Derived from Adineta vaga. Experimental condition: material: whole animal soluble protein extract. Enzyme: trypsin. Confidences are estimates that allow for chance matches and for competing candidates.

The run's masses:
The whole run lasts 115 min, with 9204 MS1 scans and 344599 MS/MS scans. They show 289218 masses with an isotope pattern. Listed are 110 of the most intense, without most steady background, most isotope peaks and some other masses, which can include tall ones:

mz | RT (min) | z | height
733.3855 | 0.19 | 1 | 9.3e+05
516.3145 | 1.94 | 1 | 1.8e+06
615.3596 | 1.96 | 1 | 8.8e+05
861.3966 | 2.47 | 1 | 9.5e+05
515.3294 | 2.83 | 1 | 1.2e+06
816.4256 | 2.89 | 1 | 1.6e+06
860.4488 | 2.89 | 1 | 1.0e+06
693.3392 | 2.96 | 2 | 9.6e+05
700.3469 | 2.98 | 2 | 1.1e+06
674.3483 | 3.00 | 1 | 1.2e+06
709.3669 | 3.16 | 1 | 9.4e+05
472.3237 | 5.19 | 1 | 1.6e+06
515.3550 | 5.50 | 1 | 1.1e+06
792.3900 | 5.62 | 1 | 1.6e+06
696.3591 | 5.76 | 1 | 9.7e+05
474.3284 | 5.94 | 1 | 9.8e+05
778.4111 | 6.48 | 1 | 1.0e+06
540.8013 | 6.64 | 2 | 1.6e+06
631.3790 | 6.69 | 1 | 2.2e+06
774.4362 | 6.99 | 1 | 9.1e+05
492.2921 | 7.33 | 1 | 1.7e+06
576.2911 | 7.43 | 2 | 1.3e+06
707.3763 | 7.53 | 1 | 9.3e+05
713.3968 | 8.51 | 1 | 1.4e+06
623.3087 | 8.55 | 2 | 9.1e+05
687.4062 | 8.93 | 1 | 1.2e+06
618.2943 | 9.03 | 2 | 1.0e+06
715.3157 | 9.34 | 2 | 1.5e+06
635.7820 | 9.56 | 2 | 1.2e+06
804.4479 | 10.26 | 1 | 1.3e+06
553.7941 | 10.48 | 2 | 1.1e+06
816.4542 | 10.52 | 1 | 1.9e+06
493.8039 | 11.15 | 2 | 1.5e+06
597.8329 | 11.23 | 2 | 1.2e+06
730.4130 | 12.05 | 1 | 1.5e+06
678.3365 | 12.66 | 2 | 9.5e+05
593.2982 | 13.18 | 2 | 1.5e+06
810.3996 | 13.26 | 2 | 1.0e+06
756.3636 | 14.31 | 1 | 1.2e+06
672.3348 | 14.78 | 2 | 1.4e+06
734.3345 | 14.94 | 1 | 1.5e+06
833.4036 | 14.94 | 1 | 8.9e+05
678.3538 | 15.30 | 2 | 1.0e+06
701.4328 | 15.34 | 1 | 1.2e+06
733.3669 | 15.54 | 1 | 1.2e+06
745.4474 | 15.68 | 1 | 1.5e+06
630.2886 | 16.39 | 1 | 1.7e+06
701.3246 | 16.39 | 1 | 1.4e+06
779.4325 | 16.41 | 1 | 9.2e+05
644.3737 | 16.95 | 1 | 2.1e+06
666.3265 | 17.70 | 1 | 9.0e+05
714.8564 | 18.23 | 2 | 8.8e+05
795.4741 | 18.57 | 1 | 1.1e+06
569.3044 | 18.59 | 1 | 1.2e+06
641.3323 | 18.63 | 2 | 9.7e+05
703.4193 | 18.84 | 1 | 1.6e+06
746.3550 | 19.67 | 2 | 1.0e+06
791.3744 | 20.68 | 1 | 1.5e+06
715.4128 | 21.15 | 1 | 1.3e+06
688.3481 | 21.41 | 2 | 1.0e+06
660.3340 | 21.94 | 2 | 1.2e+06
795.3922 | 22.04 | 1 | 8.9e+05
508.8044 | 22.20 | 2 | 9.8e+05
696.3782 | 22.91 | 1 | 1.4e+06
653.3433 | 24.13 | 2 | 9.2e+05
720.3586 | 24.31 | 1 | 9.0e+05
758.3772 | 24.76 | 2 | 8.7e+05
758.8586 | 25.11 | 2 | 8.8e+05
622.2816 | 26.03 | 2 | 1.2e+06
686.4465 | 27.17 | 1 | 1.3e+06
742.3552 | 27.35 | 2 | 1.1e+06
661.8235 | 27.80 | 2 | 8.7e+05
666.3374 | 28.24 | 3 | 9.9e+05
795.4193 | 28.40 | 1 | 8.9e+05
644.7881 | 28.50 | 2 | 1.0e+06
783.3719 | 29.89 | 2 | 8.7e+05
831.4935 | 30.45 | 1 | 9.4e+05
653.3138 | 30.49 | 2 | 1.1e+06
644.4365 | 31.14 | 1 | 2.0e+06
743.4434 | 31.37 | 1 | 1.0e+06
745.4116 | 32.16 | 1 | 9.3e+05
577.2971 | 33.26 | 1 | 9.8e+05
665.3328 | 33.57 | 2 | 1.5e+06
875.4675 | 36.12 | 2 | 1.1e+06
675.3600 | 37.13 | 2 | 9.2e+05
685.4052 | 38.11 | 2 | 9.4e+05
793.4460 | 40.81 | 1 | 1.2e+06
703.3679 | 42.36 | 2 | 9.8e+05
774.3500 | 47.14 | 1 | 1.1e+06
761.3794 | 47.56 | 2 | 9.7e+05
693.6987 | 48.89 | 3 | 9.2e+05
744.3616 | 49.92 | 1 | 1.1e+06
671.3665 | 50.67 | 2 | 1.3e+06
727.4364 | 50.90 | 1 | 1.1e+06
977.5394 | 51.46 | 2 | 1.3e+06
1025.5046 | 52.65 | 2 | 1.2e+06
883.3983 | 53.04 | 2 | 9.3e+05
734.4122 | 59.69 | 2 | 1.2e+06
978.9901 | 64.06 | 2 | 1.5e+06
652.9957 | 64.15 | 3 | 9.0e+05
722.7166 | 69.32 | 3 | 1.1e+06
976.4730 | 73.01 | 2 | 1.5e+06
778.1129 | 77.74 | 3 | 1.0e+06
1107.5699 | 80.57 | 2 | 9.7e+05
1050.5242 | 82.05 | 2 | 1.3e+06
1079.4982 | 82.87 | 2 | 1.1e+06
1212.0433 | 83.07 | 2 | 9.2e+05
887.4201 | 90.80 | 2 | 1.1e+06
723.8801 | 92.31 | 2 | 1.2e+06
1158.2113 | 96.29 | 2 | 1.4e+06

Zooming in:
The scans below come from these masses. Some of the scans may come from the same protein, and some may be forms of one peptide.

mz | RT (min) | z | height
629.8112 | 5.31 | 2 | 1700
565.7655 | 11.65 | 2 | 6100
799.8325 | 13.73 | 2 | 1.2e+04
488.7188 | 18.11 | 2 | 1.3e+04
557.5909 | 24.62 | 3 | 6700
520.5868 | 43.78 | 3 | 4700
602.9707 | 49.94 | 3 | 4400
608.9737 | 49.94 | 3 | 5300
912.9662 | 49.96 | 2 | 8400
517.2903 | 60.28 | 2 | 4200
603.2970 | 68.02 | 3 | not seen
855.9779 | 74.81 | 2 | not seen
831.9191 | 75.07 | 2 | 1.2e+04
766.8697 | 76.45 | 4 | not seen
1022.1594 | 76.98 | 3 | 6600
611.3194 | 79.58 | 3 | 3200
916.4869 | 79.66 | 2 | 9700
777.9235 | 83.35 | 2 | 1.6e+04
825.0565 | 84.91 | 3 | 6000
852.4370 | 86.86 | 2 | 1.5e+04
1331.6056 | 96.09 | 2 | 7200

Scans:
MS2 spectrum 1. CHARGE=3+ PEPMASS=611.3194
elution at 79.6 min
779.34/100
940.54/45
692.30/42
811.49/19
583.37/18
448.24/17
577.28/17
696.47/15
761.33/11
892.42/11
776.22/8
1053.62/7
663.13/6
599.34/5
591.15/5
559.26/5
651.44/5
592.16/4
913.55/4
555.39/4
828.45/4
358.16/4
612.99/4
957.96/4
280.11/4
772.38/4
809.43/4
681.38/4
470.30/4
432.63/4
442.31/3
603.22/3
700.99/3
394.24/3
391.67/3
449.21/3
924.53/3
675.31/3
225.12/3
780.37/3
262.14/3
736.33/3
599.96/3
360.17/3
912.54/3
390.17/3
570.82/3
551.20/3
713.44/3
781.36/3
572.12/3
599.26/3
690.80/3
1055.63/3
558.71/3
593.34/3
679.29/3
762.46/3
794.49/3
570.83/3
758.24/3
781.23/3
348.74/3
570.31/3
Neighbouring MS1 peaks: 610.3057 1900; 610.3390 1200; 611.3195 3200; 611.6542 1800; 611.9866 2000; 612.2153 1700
Leading candidate: KIVEILDEISDEIC[+57.0215]R
Conf.: 99%
Peak annotations:
m/z 779.34: y6
m/z 940.54: b8
m/z 692.30: y5
m/z 811.49: b7
m/z 448.24: y3
m/z 577.28: y4
m/z 696.47: b6
m/z 761.33: y6-H2O
m/z 892.42: y7
m/z 1053.62: b9
m/z 358.16: internal LDE
m/z 470.30: b4
m/z 442.31: a4
m/z 912.54: a8
m/z 390.17: y6++
m/z 570.83: b10++
m/z 348.74: b6++

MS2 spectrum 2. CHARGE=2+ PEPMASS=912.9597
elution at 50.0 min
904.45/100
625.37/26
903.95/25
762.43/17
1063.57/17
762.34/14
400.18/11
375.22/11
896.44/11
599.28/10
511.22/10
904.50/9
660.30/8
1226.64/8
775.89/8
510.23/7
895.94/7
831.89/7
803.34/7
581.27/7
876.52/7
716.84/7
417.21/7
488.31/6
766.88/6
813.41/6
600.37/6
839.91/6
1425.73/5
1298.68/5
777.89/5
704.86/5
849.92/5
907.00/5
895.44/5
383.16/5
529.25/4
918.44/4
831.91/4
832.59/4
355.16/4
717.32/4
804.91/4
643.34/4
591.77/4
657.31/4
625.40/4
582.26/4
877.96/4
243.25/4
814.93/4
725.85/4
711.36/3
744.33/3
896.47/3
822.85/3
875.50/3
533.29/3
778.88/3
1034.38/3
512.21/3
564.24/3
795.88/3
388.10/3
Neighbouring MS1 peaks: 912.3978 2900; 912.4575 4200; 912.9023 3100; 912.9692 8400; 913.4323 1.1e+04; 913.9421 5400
Leading candidate: QAAEQAYGMLHHLVEK
Conf.: 99%
Peak annotations:
m/z 904.45: precursor-NH3++
m/z 625.37: y5
m/z 903.95: precursor-H2O++
m/z 762.43: y6
m/z 1063.57: y9
m/z 762.34: b7
m/z 400.18: b4
m/z 375.22: y3
m/z 599.28: b6
m/z 511.22: b5-NH3
m/z 660.30: b12-H2O++
m/z 1226.64: y10
m/z 510.23: b5-H2O
m/z 581.27: b6-H2O
m/z 716.84: b13-H2O++
m/z 488.31: y4
m/z 766.88: b14-NH3++
m/z 813.41: y14++
m/z 839.91: b15++
m/z 1425.73: y12
m/z 777.89: y13++
m/z 704.86: y12-NH3++
m/z 383.16: b4-NH3
m/z 804.91: y14-NH3++
m/z 591.77: b11-H2O++
m/z 582.26: b6-NH3
m/z 725.85: b13++
m/z 744.33: b7-H2O
m/z 875.50: y7

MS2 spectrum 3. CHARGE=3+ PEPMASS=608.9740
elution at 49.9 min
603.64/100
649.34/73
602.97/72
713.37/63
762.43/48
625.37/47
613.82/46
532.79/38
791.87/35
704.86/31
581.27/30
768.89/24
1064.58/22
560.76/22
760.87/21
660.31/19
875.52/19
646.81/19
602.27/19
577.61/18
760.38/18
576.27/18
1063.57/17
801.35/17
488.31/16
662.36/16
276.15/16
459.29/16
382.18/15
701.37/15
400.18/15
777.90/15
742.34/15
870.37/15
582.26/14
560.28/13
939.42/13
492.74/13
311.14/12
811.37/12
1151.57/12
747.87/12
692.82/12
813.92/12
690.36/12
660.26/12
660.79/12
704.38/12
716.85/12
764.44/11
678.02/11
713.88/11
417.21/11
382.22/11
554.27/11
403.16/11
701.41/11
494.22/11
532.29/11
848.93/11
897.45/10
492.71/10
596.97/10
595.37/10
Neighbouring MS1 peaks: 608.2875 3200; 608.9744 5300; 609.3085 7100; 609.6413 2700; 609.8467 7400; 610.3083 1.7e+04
Same neutral mass as scan 2, at another charge and at about the same time. Shared peaks include scan 2's b4, y4, y5, y6, y7, y9 and y13++.
Leading candidate: QAAEQAYGMLHHLVEK
Conf.: 99%
Peak annotations:
m/z 649.34: y11++
m/z 602.97: precursor-H2O+++
m/z 713.37: y12++
m/z 762.43: y6
m/z 625.37: y5
m/z 613.82: y10++
m/z 704.86: y12-NH3++
m/z 581.27: b6-H2O
m/z 768.89: y13-H2O++
m/z 1064.58: y9 13C
m/z 660.31: b12-H2O++
m/z 875.52: y7
m/z 1063.57: y9
m/z 801.35: b8-H2O
m/z 488.31: y4
m/z 276.15: y2
m/z 382.18: b4-H2O
m/z 400.18: b4
m/z 777.90: y13++
m/z 582.26: b6-NH3
m/z 660.79: b12-NH3++
m/z 704.38: y12-H2O++
m/z 716.85: b13-H2O++
m/z 532.29: y9++
m/z 848.93: y15++

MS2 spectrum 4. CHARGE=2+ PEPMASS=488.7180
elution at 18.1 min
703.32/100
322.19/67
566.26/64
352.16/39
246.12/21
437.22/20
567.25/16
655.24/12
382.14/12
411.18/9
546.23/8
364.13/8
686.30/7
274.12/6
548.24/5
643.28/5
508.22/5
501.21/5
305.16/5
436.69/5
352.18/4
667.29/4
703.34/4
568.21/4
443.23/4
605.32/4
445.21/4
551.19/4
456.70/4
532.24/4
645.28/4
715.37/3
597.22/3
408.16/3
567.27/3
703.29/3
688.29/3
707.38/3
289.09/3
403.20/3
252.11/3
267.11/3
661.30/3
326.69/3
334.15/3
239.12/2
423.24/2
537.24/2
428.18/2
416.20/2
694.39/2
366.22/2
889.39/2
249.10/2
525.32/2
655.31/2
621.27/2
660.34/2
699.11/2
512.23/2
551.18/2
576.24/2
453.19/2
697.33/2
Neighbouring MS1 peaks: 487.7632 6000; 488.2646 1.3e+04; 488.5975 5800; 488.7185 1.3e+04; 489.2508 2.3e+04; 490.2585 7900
Leading candidate: SWHEDFR
Conf.: 98%
Peak annotations:
m/z 703.32: y5
m/z 322.19: y2
m/z 566.26: y4
m/z 352.16: y5++
m/z 246.12: a2
m/z 437.22: y3
m/z 655.24: b5
m/z 382.14: internal HED
m/z 411.18: b3
m/z 364.13: internal HED-H2O
m/z 274.12: b2
m/z 548.24: y4-H2O
m/z 305.16: y2-NH3
m/z 436.69: y6-NH3++
m/z 568.21: internal WHED
m/z 445.21: y6++
m/z 267.11: internal HE
m/z 889.39: y6
m/z 249.10: internal HE-H2O
m/z 453.19: internal WHE

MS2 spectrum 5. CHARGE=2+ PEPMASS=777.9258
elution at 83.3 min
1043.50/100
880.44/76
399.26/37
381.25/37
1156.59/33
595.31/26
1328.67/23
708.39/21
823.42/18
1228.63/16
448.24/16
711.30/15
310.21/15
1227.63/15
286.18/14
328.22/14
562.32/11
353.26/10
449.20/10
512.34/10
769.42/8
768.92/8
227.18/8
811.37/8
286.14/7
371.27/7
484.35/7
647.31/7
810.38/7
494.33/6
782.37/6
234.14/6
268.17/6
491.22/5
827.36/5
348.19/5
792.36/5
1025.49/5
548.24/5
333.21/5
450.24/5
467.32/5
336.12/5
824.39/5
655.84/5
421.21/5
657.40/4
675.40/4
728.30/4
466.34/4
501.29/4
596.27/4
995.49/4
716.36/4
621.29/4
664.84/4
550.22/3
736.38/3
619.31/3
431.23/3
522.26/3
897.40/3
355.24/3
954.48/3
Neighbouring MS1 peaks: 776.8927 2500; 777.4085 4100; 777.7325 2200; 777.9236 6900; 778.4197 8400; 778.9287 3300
Leading candidate: ILTAIYGDIFDVSK
Conf.: 99%
Peak annotations:
m/z 1043.50: y9
m/z 880.44: y8
m/z 399.26: b4
m/z 381.25: b4-H2O
m/z 1156.59: y10
m/z 595.31: y5
m/z 1328.67: y12
m/z 708.39: y6
m/z 823.42: y7
m/z 1228.63: y11 13C
m/z 448.24: y4
m/z 310.21: b3-H2O
m/z 1227.63: y11
m/z 286.18: internal LTA
m/z 328.22: b3
m/z 449.20: internal IYGD
m/z 512.34: b5
m/z 769.42: precursor-NH3++
m/z 768.92: precursor-H2O++
m/z 227.18: b2
m/z 286.14: internal GDI
m/z 371.27: a4
m/z 484.35: a5
m/z 494.33: b5-H2O
m/z 234.14: y2
m/z 268.17: internal LTA-H2O
m/z 491.22: internal DIFD
m/z 348.19: internal AIY
m/z 1025.49: y9-H2O
m/z 333.21: y3
m/z 336.12: internal YGD
m/z 655.84: y12-H2O++
m/z 657.40: b6-H2O
m/z 675.40: b6
m/z 664.84: y12++
m/z 522.26: y9++

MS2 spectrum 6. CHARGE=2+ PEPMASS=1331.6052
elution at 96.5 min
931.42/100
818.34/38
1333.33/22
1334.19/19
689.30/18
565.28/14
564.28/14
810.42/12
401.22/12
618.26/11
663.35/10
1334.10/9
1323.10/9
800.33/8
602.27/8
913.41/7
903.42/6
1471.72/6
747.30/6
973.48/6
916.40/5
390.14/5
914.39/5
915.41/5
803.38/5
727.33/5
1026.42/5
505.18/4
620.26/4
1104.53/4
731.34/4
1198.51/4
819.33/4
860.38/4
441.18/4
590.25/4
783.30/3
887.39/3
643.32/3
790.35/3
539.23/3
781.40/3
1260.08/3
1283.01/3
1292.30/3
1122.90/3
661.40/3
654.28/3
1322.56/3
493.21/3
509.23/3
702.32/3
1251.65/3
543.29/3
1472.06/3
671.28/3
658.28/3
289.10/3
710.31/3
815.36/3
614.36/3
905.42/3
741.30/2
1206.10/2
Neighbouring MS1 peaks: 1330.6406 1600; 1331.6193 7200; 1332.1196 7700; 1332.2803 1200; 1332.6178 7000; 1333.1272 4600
Leading candidate: C[+57.0215]QTDIAEIPSQWMEYFVYEPR
Conf.: 99%
Peak annotations:
m/z 931.42: b8
m/z 818.34: b7
m/z 689.30: b6
m/z 564.28: y4
m/z 810.42: y6
m/z 401.22: y3
m/z 618.26: b5
m/z 663.35: y5
m/z 1323.10: precursor-NH3++
m/z 800.33: b7-H2O
m/z 913.41: b8-H2O
m/z 903.42: a8
m/z 973.48: y7
m/z 390.14: b3
m/z 914.39: b8-NH3
m/z 505.18: b4
m/z 671.28: b6-H2O
m/z 289.10: b2

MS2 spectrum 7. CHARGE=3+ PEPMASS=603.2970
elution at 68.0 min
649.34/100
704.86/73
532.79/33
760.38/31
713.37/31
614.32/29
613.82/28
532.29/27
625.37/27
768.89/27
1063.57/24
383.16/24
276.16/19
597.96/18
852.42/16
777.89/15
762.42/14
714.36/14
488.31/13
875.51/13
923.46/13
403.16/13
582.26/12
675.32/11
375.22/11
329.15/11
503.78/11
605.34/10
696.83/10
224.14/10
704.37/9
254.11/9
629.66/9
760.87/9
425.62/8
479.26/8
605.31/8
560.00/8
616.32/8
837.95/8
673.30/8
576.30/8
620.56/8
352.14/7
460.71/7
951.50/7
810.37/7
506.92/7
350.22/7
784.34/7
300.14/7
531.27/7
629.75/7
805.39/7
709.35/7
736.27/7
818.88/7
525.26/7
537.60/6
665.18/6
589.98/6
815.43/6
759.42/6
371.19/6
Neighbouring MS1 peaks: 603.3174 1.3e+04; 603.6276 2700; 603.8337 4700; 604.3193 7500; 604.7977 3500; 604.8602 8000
Compared with scan 3, this peptide measures about 17.03 Da lighter. The peaks in common include scan 3's y6, y7, y9, y9++, y10++, y11++, y12++ and y13++. Shifted by that mass: scan 3's b4 to 383.16.
Leading candidate: [-17.0265]-QAAEQAYGMLHHLVEK
Conf.: 99%
Peak annotations:
m/z 649.34: y11++
m/z 704.86: y12-NH3++
m/z 532.79: y9++ 13C
m/z 713.37: y12++
m/z 614.32: y10++ 13C
m/z 613.82: y10++
m/z 532.29: y9++
m/z 625.37: y5
m/z 768.89: y13-H2O++
m/z 1063.57: y9
m/z 383.16: b4
m/z 276.16: y2
m/z 777.89: y13++
m/z 762.42: y6
m/z 488.31: y4
m/z 875.51: y7
m/z 582.26: b6
m/z 375.22: y3
m/z 329.15: internal AEQ
m/z 503.78: y8++
m/z 704.37: y12-H2O++
m/z 254.11: b3
m/z 479.26: internal HLVE
m/z 605.31: y10-NH3++
m/z 352.14: internal YGM
m/z 350.22: internal HLV

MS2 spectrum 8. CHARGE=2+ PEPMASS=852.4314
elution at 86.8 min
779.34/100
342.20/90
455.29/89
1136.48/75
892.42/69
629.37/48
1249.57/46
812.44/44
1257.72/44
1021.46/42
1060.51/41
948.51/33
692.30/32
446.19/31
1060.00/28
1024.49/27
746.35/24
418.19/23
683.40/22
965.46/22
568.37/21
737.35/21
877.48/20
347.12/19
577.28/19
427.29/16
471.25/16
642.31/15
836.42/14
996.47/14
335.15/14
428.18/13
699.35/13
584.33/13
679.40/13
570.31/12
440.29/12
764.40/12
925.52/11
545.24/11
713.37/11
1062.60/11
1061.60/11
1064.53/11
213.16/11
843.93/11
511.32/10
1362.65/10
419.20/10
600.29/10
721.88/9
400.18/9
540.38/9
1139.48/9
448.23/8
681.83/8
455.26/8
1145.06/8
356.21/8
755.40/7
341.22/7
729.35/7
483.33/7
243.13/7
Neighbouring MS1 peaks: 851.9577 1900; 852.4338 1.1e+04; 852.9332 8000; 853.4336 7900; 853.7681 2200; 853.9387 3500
Against scan 1, the neutral mass is about 128.09 Da lighter. Recurring here: scan 1's y3, y4, y5, y6 and y7. Shifted by that mass: that scan's b4 to 342.20 (b3 here), b6 to 568.37 (b5 here), b7 to 683.40 (b6 here), b8 to 812.44 (b7 here), b9 to 925.52 (b8 here).
Leading candidate: IVEILDEISDEIC[+57.0215]R
Conf.: 99%
Peak annotations:
m/z 779.34: y6
m/z 342.20: b3
m/z 455.29: b4
m/z 1136.48: y9
m/z 892.42: y7
m/z 1249.57: y10
m/z 812.44: b7
m/z 1021.46: y8
m/z 692.30: y5
m/z 746.35: y12++
m/z 683.40: b6
m/z 568.37: b5
m/z 737.35: y12-H2O++
m/z 577.28: y4
m/z 427.29: a4
m/z 471.25: internal EILD
m/z 335.15: y2
m/z 925.52: b8
m/z 213.16: b2
m/z 843.93: precursor-NH3++
m/z 1362.65: y11
m/z 540.38: a5
m/z 448.23: y3
m/z 681.83: y11++
m/z 243.13: internal EI

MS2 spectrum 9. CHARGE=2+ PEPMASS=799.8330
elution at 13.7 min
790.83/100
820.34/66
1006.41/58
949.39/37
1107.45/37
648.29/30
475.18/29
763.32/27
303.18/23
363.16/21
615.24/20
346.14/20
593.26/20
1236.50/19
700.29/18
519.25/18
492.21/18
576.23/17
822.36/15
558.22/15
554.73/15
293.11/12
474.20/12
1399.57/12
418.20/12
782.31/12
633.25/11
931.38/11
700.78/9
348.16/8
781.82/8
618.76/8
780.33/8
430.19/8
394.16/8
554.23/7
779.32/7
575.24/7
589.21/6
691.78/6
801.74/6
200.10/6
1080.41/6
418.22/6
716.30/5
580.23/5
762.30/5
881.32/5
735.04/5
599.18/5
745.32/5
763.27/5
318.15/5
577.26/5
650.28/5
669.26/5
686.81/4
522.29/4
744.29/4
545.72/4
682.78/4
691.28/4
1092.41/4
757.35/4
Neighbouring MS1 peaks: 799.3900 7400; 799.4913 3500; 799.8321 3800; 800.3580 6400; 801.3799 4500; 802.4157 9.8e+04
Leading candidate: none found

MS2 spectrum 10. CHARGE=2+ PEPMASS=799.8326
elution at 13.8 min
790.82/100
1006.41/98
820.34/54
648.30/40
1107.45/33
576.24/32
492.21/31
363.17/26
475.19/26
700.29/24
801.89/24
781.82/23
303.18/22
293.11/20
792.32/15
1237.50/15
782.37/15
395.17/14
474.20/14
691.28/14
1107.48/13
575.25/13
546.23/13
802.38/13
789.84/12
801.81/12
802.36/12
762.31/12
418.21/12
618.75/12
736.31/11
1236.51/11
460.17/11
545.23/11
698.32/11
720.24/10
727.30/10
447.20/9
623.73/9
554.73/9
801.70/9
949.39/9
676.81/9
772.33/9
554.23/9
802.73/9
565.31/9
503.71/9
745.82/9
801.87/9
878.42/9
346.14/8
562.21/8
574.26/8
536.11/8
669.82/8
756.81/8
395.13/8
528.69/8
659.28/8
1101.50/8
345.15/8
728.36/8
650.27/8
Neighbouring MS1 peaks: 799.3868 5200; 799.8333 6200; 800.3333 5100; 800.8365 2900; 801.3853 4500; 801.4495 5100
Leading candidate: unidentified

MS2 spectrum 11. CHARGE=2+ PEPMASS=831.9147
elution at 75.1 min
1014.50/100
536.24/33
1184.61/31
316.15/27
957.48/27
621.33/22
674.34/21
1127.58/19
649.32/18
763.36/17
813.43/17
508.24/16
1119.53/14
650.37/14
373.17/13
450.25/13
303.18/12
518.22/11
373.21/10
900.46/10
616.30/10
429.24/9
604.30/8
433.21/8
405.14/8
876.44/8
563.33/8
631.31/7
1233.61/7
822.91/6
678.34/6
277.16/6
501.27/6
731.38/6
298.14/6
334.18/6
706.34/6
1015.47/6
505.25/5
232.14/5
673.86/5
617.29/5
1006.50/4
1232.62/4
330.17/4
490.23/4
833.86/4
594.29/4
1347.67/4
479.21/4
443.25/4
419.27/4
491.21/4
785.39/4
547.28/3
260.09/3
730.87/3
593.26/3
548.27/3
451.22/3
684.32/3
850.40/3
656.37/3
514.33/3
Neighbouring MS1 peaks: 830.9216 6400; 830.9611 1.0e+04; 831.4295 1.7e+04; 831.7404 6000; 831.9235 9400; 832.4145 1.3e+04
Leading candidate: SDLYGLGGSYSLFAGR
Conf.: 99%
Peak annotations:
m/z 1014.50: y10
m/z 536.24: b5
m/z 1184.61: y12
m/z 316.15: b3
m/z 957.48: y9
m/z 621.33: a6
m/z 674.34: y13++
m/z 1127.58: y11
m/z 649.32: b6
m/z 763.36: b8
m/z 813.43: y7
m/z 508.24: a5
m/z 650.37: y6
m/z 450.25: y4
m/z 303.18: y3
m/z 518.22: b5-H2O
m/z 900.46: y8
m/z 563.33: y5
m/z 631.31: b6-H2O
m/z 822.91: precursor-H2O++
m/z 678.34: a7
m/z 277.16: internal LY
m/z 731.38: y14++ 13C
m/z 298.14: b3-H2O
m/z 334.18: internal LYG
m/z 706.34: b7
m/z 232.14: y2
m/z 1347.67: y13
m/z 479.21: b4
m/z 730.87: y14++
m/z 451.22: a4
m/z 850.40: b9
Apparently also in the isolation window: VSELINELFDQPEK/2 at m/z 830.93, with y3 373.21, b4 429.24, y4 501.27, b6 656.37, y7 876.44, y9 1119.53, y10 1232.62

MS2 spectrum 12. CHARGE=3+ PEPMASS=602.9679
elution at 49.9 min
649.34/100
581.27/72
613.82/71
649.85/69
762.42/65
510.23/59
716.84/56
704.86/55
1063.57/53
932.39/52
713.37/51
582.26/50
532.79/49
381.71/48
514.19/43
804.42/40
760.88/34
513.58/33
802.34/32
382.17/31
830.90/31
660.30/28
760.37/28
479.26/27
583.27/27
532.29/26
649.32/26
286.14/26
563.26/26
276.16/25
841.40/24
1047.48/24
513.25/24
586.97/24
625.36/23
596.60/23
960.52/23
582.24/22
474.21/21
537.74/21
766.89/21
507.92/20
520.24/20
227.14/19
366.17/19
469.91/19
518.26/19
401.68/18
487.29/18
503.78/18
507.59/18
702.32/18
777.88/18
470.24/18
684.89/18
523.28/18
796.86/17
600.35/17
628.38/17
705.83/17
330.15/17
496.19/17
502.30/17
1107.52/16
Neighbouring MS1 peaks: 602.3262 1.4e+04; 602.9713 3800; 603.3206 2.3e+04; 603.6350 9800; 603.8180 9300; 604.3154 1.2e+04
Against scan 3, this peptide measures about 18.02 Da lighter. Recurring here: that scan's y2, y5, y6, y9, y9++, y10++, y11++ and y12++. Shifted by that mass: scan 3's b4 to 382.17.
Leading candidate: QAAE[-18.0106]QAYGMLHHLVEK
Conf.: 80%
Peak annotations:
m/z 649.34: y11++
m/z 581.27: b6
m/z 613.82: y10++
m/z 762.42: y6
m/z 510.23: b5
m/z 716.84: b13++
m/z 704.86: y12-NH3++
m/z 1063.57: y9
m/z 932.39: b9
m/z 713.37: y12++
m/z 381.71: y6++
m/z 804.42: y14++
m/z 382.17: b4
m/z 830.90: b15++
m/z 660.30: b12++
m/z 760.37: y13-NH3++
m/z 479.26: internal HLVE
m/z 532.29: y9++
m/z 563.26: b6-H2O
m/z 276.16: y2
m/z 625.36: y5
m/z 503.78: y8++
m/z 523.28: y9-H2O++

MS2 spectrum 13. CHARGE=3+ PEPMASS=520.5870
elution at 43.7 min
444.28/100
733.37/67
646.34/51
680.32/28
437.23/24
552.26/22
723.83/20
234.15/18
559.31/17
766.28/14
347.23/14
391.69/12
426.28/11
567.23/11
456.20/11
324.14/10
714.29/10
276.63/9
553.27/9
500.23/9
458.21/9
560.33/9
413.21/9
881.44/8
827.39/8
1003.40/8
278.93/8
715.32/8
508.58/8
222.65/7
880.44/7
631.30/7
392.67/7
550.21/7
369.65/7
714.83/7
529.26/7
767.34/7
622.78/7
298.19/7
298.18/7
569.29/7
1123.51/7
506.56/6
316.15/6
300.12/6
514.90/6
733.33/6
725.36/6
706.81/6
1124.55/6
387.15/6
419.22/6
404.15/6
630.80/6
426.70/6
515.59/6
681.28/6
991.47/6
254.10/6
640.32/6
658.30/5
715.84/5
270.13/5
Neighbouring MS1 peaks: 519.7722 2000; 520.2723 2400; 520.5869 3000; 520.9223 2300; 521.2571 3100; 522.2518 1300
Leading candidate: unassigned

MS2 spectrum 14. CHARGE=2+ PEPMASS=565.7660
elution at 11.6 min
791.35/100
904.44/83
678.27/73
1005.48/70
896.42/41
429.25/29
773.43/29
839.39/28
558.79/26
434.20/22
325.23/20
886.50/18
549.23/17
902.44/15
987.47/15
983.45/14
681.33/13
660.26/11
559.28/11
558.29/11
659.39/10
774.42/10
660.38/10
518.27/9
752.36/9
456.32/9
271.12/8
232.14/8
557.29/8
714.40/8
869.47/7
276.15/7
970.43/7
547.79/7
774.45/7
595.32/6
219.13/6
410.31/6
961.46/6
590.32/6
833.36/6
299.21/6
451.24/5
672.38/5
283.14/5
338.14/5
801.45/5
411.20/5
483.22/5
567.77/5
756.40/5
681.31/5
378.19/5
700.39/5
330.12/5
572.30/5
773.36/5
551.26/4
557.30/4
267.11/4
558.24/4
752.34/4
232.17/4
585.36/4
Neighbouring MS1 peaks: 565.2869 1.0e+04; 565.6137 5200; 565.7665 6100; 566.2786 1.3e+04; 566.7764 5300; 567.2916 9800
Leading candidate: FSGSAYQNTR
Conf.: 90%
Peak annotations:
m/z 896.42: y8
m/z 839.39: y7
m/z 983.45: y9
m/z 681.33: y5
m/z 518.27: y4
m/z 752.36: y6
m/z 411.20: y7-H2O++
m/z 483.22: y9-H2O++

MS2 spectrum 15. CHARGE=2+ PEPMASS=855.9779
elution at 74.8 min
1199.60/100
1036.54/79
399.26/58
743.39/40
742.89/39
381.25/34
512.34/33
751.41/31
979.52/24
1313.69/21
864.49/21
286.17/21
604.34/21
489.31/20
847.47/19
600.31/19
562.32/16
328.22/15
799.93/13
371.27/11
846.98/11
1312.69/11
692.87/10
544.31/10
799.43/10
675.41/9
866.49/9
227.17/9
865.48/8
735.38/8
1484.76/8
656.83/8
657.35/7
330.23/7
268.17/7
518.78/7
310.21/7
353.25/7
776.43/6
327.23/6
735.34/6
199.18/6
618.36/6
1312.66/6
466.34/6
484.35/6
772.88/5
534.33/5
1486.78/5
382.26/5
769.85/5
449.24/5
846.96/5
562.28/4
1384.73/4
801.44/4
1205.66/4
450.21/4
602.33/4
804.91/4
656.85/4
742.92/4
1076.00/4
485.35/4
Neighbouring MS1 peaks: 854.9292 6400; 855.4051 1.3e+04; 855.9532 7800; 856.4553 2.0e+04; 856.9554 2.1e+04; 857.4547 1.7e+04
Relative to scan 5, the neutral mass is about 156.10 Da heavier. Shared peaks include that scan's b2, b3, b4, b5 and b6. Shifted by that mass: that scan's y3 to 489.31 (y4 here), y4 to 604.34 (y5 here), y5 to 751.41 (y6 here), y6 to 864.49 (y7 here), y7 to 979.52 (y8 here).
Leading candidate: ILTAIYGDIFDVSKR
Conf.: 99%
Peak annotations:
m/z 1199.60: y10
m/z 1036.54: y9
m/z 399.26: b4
m/z 743.39: y13++ 13C
m/z 742.89: y13++
m/z 381.25: b4-H2O
m/z 512.34: b5
m/z 751.41: y6
m/z 979.52: y8
m/z 864.49: y7
m/z 286.17: internal LTA
m/z 604.34: y5
m/z 489.31: y4
m/z 847.47: b8
m/z 600.31: y10++
m/z 328.22: b3
m/z 799.93: y14++ 13C
m/z 371.27: a4
m/z 846.98: precursor-H2O++
m/z 1312.69: y11
m/z 799.43: y14++
m/z 675.41: b6
m/z 227.17: b2
m/z 1484.76: y13
m/z 268.17: internal LTA-H2O
m/z 518.78: y9++
m/z 310.21: b3-H2O
m/z 199.18: a2
m/z 484.35: a5
m/z 449.24: internal TAIY
m/z 656.85: y11++

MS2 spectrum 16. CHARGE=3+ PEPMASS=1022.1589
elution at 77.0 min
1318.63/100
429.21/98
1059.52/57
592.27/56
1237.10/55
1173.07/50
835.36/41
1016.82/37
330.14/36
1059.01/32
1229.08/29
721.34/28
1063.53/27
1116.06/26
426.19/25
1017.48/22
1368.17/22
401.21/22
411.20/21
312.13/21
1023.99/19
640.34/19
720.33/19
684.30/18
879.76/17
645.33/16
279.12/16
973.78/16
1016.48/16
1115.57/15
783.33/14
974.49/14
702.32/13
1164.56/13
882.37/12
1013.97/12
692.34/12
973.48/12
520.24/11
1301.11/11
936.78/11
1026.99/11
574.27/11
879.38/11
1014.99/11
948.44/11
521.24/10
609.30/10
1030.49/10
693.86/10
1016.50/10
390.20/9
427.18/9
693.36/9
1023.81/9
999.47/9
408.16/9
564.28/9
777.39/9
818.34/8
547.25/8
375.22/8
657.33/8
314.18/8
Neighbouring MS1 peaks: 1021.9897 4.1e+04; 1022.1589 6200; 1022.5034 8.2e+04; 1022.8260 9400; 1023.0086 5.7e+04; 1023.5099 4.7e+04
Leading candidate: SGGGAVYQDLGNTC[+71.0371]FTFLVSQAHHQLDK
Conf.: 35%
Peak annotations:
m/z 1318.63: y22++
m/z 429.21: b6
m/z 1059.52: y18++ 13C
m/z 592.27: b7
m/z 1237.10: y21++
m/z 1173.07: y20++
m/z 835.36: b9
m/z 1016.82: precursor-NH3+++ 13C
m/z 330.14: b5
m/z 1059.01: y18++
m/z 1063.53: y9
m/z 1368.17: y23++
m/z 401.21: a6
m/z 411.20: b6-H2O
m/z 312.13: b5-H2O
m/z 640.34: y5
m/z 720.33: b8
m/z 1016.48: precursor-NH3+++
m/z 1115.57: y19++
m/z 702.32: b8-H2O
m/z 1164.56: y20-NH3++
m/z 692.34: a8
m/z 973.48: y16++
m/z 520.24: internal YQDL
m/z 574.27: b7-H2O
m/z 948.44: b10
m/z 1030.49: y17++
m/z 564.28: a7
m/z 777.39: y6
m/z 818.34: b9-NH3
m/z 375.22: y3

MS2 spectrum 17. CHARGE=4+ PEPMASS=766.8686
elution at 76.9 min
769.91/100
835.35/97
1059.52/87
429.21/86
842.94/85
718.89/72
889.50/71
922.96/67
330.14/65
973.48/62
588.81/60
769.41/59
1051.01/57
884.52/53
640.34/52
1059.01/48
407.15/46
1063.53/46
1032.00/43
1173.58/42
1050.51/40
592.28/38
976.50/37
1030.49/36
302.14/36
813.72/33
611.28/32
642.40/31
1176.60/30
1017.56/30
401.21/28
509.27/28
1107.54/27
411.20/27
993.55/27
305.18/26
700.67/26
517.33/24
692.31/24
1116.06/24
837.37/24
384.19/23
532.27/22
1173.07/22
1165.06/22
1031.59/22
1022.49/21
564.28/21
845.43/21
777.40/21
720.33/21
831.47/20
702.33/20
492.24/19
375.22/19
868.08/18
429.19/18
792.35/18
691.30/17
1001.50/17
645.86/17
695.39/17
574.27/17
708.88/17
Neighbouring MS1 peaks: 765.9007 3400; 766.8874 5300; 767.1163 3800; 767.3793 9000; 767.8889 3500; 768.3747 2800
Leading candidate: SGGGAVYQDLGNTC[+71.0371]FTFLVSQAHHQLDK
Conf.: 65%
Peak annotations:
m/z 835.35: b9
m/z 1059.52: y18++ 13C
m/z 429.21: b6
m/z 922.96: y15++
m/z 330.14: b5
m/z 973.48: y16++
m/z 1051.01: y18-NH3++ 13C
m/z 640.34: y5
m/z 1059.01: y18++
m/z 407.15: internal YQD
m/z 1063.53: y9
m/z 1173.58: y20++ 13C
m/z 1050.51: y18-NH3++
m/z 592.28: b7
m/z 976.50: y8
m/z 302.14: a5
m/z 401.21: a6
m/z 509.27: internal FTFL
m/z 411.20: b6-H2O
m/z 532.27: y9++
m/z 1173.07: y20++
m/z 564.28: a7
m/z 777.40: y6
m/z 720.33: b8
m/z 375.22: y3
m/z 574.27: b7-H2O

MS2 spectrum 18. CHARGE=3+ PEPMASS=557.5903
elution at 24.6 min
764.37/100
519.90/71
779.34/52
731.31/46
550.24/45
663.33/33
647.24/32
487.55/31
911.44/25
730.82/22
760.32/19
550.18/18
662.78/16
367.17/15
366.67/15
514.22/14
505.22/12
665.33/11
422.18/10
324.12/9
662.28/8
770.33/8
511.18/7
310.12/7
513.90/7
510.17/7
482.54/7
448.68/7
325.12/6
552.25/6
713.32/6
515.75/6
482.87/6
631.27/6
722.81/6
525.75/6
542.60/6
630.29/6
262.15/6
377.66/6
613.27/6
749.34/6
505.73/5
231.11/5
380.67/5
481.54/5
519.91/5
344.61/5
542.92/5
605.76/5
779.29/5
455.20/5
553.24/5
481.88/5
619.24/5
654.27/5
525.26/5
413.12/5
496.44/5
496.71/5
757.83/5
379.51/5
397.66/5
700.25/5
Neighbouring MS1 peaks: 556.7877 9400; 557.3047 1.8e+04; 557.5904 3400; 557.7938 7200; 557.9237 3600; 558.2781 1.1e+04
Leading candidate: LPHDC[+57.0215]HFTIQC[+57.0215]SR
Conf.: 99%
Peak annotations:
m/z 764.37: y6
m/z 519.90: y12+++
m/z 779.34: y12++
m/z 550.24: y4
m/z 663.33: y5
m/z 647.24: internal PHDC[+57.0215]H
m/z 487.55: y11+++
m/z 911.44: y7
m/z 730.82: y11++
m/z 760.32: b6
m/z 422.18: y3
m/z 662.28: y10++
m/z 770.33: y12-H2O++
m/z 552.25: b9-H2O++
m/z 515.75: y8-H2O++
m/z 262.15: y2
m/z 380.67: b6++

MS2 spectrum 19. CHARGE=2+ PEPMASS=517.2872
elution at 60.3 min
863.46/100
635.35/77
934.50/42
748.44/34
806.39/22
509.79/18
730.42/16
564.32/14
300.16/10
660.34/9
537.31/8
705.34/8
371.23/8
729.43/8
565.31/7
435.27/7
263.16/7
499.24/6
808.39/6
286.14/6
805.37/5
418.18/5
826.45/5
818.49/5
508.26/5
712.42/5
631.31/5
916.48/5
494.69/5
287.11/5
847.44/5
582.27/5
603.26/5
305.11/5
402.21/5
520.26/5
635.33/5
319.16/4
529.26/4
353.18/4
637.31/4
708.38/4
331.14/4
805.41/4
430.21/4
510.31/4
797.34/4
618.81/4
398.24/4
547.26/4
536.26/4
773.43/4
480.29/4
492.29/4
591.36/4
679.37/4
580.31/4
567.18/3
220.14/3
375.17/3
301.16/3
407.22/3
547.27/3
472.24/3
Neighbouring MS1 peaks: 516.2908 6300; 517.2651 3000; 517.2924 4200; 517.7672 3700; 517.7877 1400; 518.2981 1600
Leading candidate: VADLAEFIR
Conf.: 95%
Peak annotations:
m/z 863.46: y7
m/z 635.35: y5
m/z 934.50: y8
m/z 748.44: y6
m/z 730.42: y6-H2O
m/z 564.32: y4
m/z 300.16: internal ADL
m/z 435.27: y3
m/z 286.14: b3
m/z 916.48: y8-H2O

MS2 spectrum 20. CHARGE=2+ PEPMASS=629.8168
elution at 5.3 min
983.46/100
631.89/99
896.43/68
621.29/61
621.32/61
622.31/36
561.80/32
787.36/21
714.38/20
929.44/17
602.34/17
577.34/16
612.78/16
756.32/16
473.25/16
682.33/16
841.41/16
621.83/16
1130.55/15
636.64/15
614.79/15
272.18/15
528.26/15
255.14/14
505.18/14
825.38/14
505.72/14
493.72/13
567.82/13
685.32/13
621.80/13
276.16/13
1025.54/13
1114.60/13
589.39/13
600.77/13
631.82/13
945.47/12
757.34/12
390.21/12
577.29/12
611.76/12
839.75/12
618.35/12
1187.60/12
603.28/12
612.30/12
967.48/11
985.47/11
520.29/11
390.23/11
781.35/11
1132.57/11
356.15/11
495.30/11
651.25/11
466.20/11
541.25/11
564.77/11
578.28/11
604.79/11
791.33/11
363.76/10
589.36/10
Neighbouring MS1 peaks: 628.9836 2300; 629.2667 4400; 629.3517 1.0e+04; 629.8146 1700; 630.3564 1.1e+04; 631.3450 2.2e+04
Leading candidate: KFSGSAYQNTR
Conf.: 90%
Peak annotations:
m/z 983.46: b9
m/z 896.43: y8
m/z 621.29: precursor-NH3++
m/z 276.16: y2
m/z 390.21: y3
m/z 578.28: b6

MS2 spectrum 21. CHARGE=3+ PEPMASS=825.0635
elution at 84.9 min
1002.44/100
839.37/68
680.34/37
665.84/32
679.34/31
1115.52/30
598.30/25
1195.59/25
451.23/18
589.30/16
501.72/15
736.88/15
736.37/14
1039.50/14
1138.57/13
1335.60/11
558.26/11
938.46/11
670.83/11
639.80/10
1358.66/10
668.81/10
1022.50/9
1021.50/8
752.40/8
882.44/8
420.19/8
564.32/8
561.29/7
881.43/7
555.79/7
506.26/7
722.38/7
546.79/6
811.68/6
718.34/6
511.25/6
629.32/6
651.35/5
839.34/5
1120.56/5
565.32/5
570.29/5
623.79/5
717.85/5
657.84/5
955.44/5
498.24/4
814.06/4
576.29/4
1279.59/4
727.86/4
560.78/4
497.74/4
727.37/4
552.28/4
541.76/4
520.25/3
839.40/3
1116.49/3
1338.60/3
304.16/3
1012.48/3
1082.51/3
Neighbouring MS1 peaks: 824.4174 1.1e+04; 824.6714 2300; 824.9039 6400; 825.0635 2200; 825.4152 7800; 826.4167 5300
Leading candidate: LSVDHVTEGTVGYIYC[+57.0215]DLFER
Conf.: 99%
Peak annotations:
m/z 1002.44: y7
m/z 839.37: y6
m/z 679.34: y5
m/z 1115.52: y8
m/z 598.30: b12++
m/z 1195.59: b12
m/z 451.23: y3
m/z 589.30: b12-H2O++
m/z 501.72: y7++
m/z 736.88: b14++ 13C
m/z 736.37: b14++
m/z 1039.50: b10
m/z 1138.57: b11
m/z 1335.60: y10
m/z 558.26: y8++
m/z 938.46: b9
m/z 670.83: b13-H2O++
m/z 639.80: y9++
m/z 1358.66: b13
m/z 1022.50: b10-H2O 13C
m/z 1021.50: b10-H2O
m/z 752.40: b7
m/z 882.44: b8 13C
m/z 420.19: y6++
m/z 564.32: y4
m/z 881.43: b8
m/z 718.34: y11++ 13C
m/z 511.25: b10-H2O++
m/z 651.35: b6
m/z 1120.56: b11-H2O
m/z 717.85: y11++
m/z 955.44: b17++
m/z 560.78: b11-H2O++
m/z 727.37: b14-H2O++
m/z 552.28: b5
m/z 520.25: b10++
m/z 304.16: y2

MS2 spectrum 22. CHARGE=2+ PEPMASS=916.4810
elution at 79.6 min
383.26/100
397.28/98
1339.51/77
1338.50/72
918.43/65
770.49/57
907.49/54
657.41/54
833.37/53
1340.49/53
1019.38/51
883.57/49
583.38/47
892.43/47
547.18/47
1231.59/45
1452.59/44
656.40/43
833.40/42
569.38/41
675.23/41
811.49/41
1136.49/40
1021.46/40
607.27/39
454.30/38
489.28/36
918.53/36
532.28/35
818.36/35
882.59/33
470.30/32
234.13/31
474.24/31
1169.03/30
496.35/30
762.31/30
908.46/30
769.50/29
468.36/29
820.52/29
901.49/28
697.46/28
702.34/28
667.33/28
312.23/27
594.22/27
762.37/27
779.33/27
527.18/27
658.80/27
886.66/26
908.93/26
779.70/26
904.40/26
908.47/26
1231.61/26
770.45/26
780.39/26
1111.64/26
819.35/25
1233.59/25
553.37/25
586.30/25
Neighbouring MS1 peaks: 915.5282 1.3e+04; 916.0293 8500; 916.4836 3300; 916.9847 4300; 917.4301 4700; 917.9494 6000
The same neutral mass as scan 1, in a different charge state and at about the same time. Recurring here: that scan's b4, b7, y6 and y7.
Leading candidate: KIVEILDEISDEIC[+57.0215]R
Conf.: 90%
Peak annotations:
m/z 907.49: precursor-H2O++
m/z 583.38: b5
m/z 892.43: y7
m/z 1231.59: y10-H2O
m/z 811.49: b7
m/z 1136.49: y9
m/z 1021.46: y8
m/z 470.30: b4
m/z 762.31: y6-NH3
m/z 779.33: y6

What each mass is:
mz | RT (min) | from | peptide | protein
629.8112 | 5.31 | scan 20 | KFSGSAYQNTR | lipoate--protein ligase (A0A815FZU1)
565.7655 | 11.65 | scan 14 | FSGSAYQNTR | lipoate--protein ligase (A0A815FZU1)
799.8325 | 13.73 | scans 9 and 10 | unlabelled | -
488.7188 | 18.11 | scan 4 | SWHEDFR | Cytochrome b5 heme-binding domain-containing protein (A0A813WPU9)
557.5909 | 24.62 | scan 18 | LPHDC[+57.0215]HFTIQC[+57.0215]SR | Peptidase M3A/M3B catalytic domain-containing protein (A0A815SGA2)
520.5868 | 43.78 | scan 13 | unlabelled | -
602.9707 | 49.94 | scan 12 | QAAE[-18.0106]QAYGMLHHLVEK (uncertain) | Peptidase M3A/M3B catalytic domain-containing protein (A0A815SGA2), if the peptide is right
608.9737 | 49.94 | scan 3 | QAAEQAYGMLHHLVEK | Peptidase M3A/M3B catalytic domain-containing protein (A0A815SGA2)
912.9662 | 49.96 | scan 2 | QAAEQAYGMLHHLVEK | Peptidase M3A/M3B catalytic domain-containing protein (A0A815SGA2)
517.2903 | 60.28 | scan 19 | VADLAEFIR | Peptidase M3A/M3B catalytic domain-containing protein (A0A815SGA2)
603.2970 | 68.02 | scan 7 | [-17.0265]-QAAEQAYGMLHHLVEK | Peptidase M3A/M3B catalytic domain-containing protein (A0A815SGA2)
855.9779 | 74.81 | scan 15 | ILTAIYGDIFDVSKR | Cytochrome b5 heme-binding domain-containing protein (A0A813WPU9)
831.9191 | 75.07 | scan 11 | SDLYGLGGSYSLFAGR | Cytochrome b5 heme-binding domain-containing protein (A0A813WPU9)
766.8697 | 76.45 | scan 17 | SGGGAVYQDLGNTC[+71.0371]FTFLVSQAHHQLDK (uncertain) | lipoate--protein ligase (A0A815FZU1), if the peptide is right
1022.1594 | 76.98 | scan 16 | SGGGAVYQDLGNTC[+71.0371]FTFLVSQAHHQLDK (only a guess) | lipoate--protein ligase (A0A815FZU1), if the peptide is right
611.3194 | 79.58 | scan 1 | KIVEILDEISDEIC[+57.0215]R | Peptidase M3A/M3B catalytic domain-containing protein (A0A815SGA2)
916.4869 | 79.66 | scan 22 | KIVEILDEISDEIC[+57.0215]R | Peptidase M3A/M3B catalytic domain-containing protein (A0A815SGA2)
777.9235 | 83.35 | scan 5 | ILTAIYGDIFDVSK | Cytochrome b5 heme-binding domain-containing protein (A0A813WPU9)
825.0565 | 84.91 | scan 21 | LSVDHVTEGTVGYIYC[+57.0215]DLFER | a variant or close relative of Peptidase M3A/M3B catalytic domain-containing protein (A0A815SGA2)
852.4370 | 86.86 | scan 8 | IVEILDEISDEIC[+57.0215]R | Peptidase M3A/M3B catalytic domain-containing protein (A0A815SGA2)
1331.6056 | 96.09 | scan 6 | C[+57.0215]QTDIAEIPSQWMEYFVYEPR | Peptidase M3A/M3B catalytic domain-containing protein (A0A815SGA2)

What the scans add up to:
- Scans 1, 2, 3, 6, 7, 8, 18, 19, 21 and 22: 7 peptides of Peptidase M3A/M3B catalytic domain-containing protein (XAT740_LOCUS38948, A0A815SGA2, Adineta ricciae) or of its close relatives. Scan 12 may belong here too.
- Scans 4, 5, 11 and 15: 4 peptides of Cytochrome b5 heme-binding domain-containing protein (XAT740_LOCUS5882, A0A813WPU9, Adineta ricciae). These scans cover residues 95-125 and 161-167 of its 205 residues.
- Scans 14 and 20: 2 peptides of lipoate--protein ligase (IZO911_LOCUS35745, A0A815FZU1, Adineta steineri). These scans cover residues 157-167 of its 365 residues. Scans 16 and 17 may belong here too.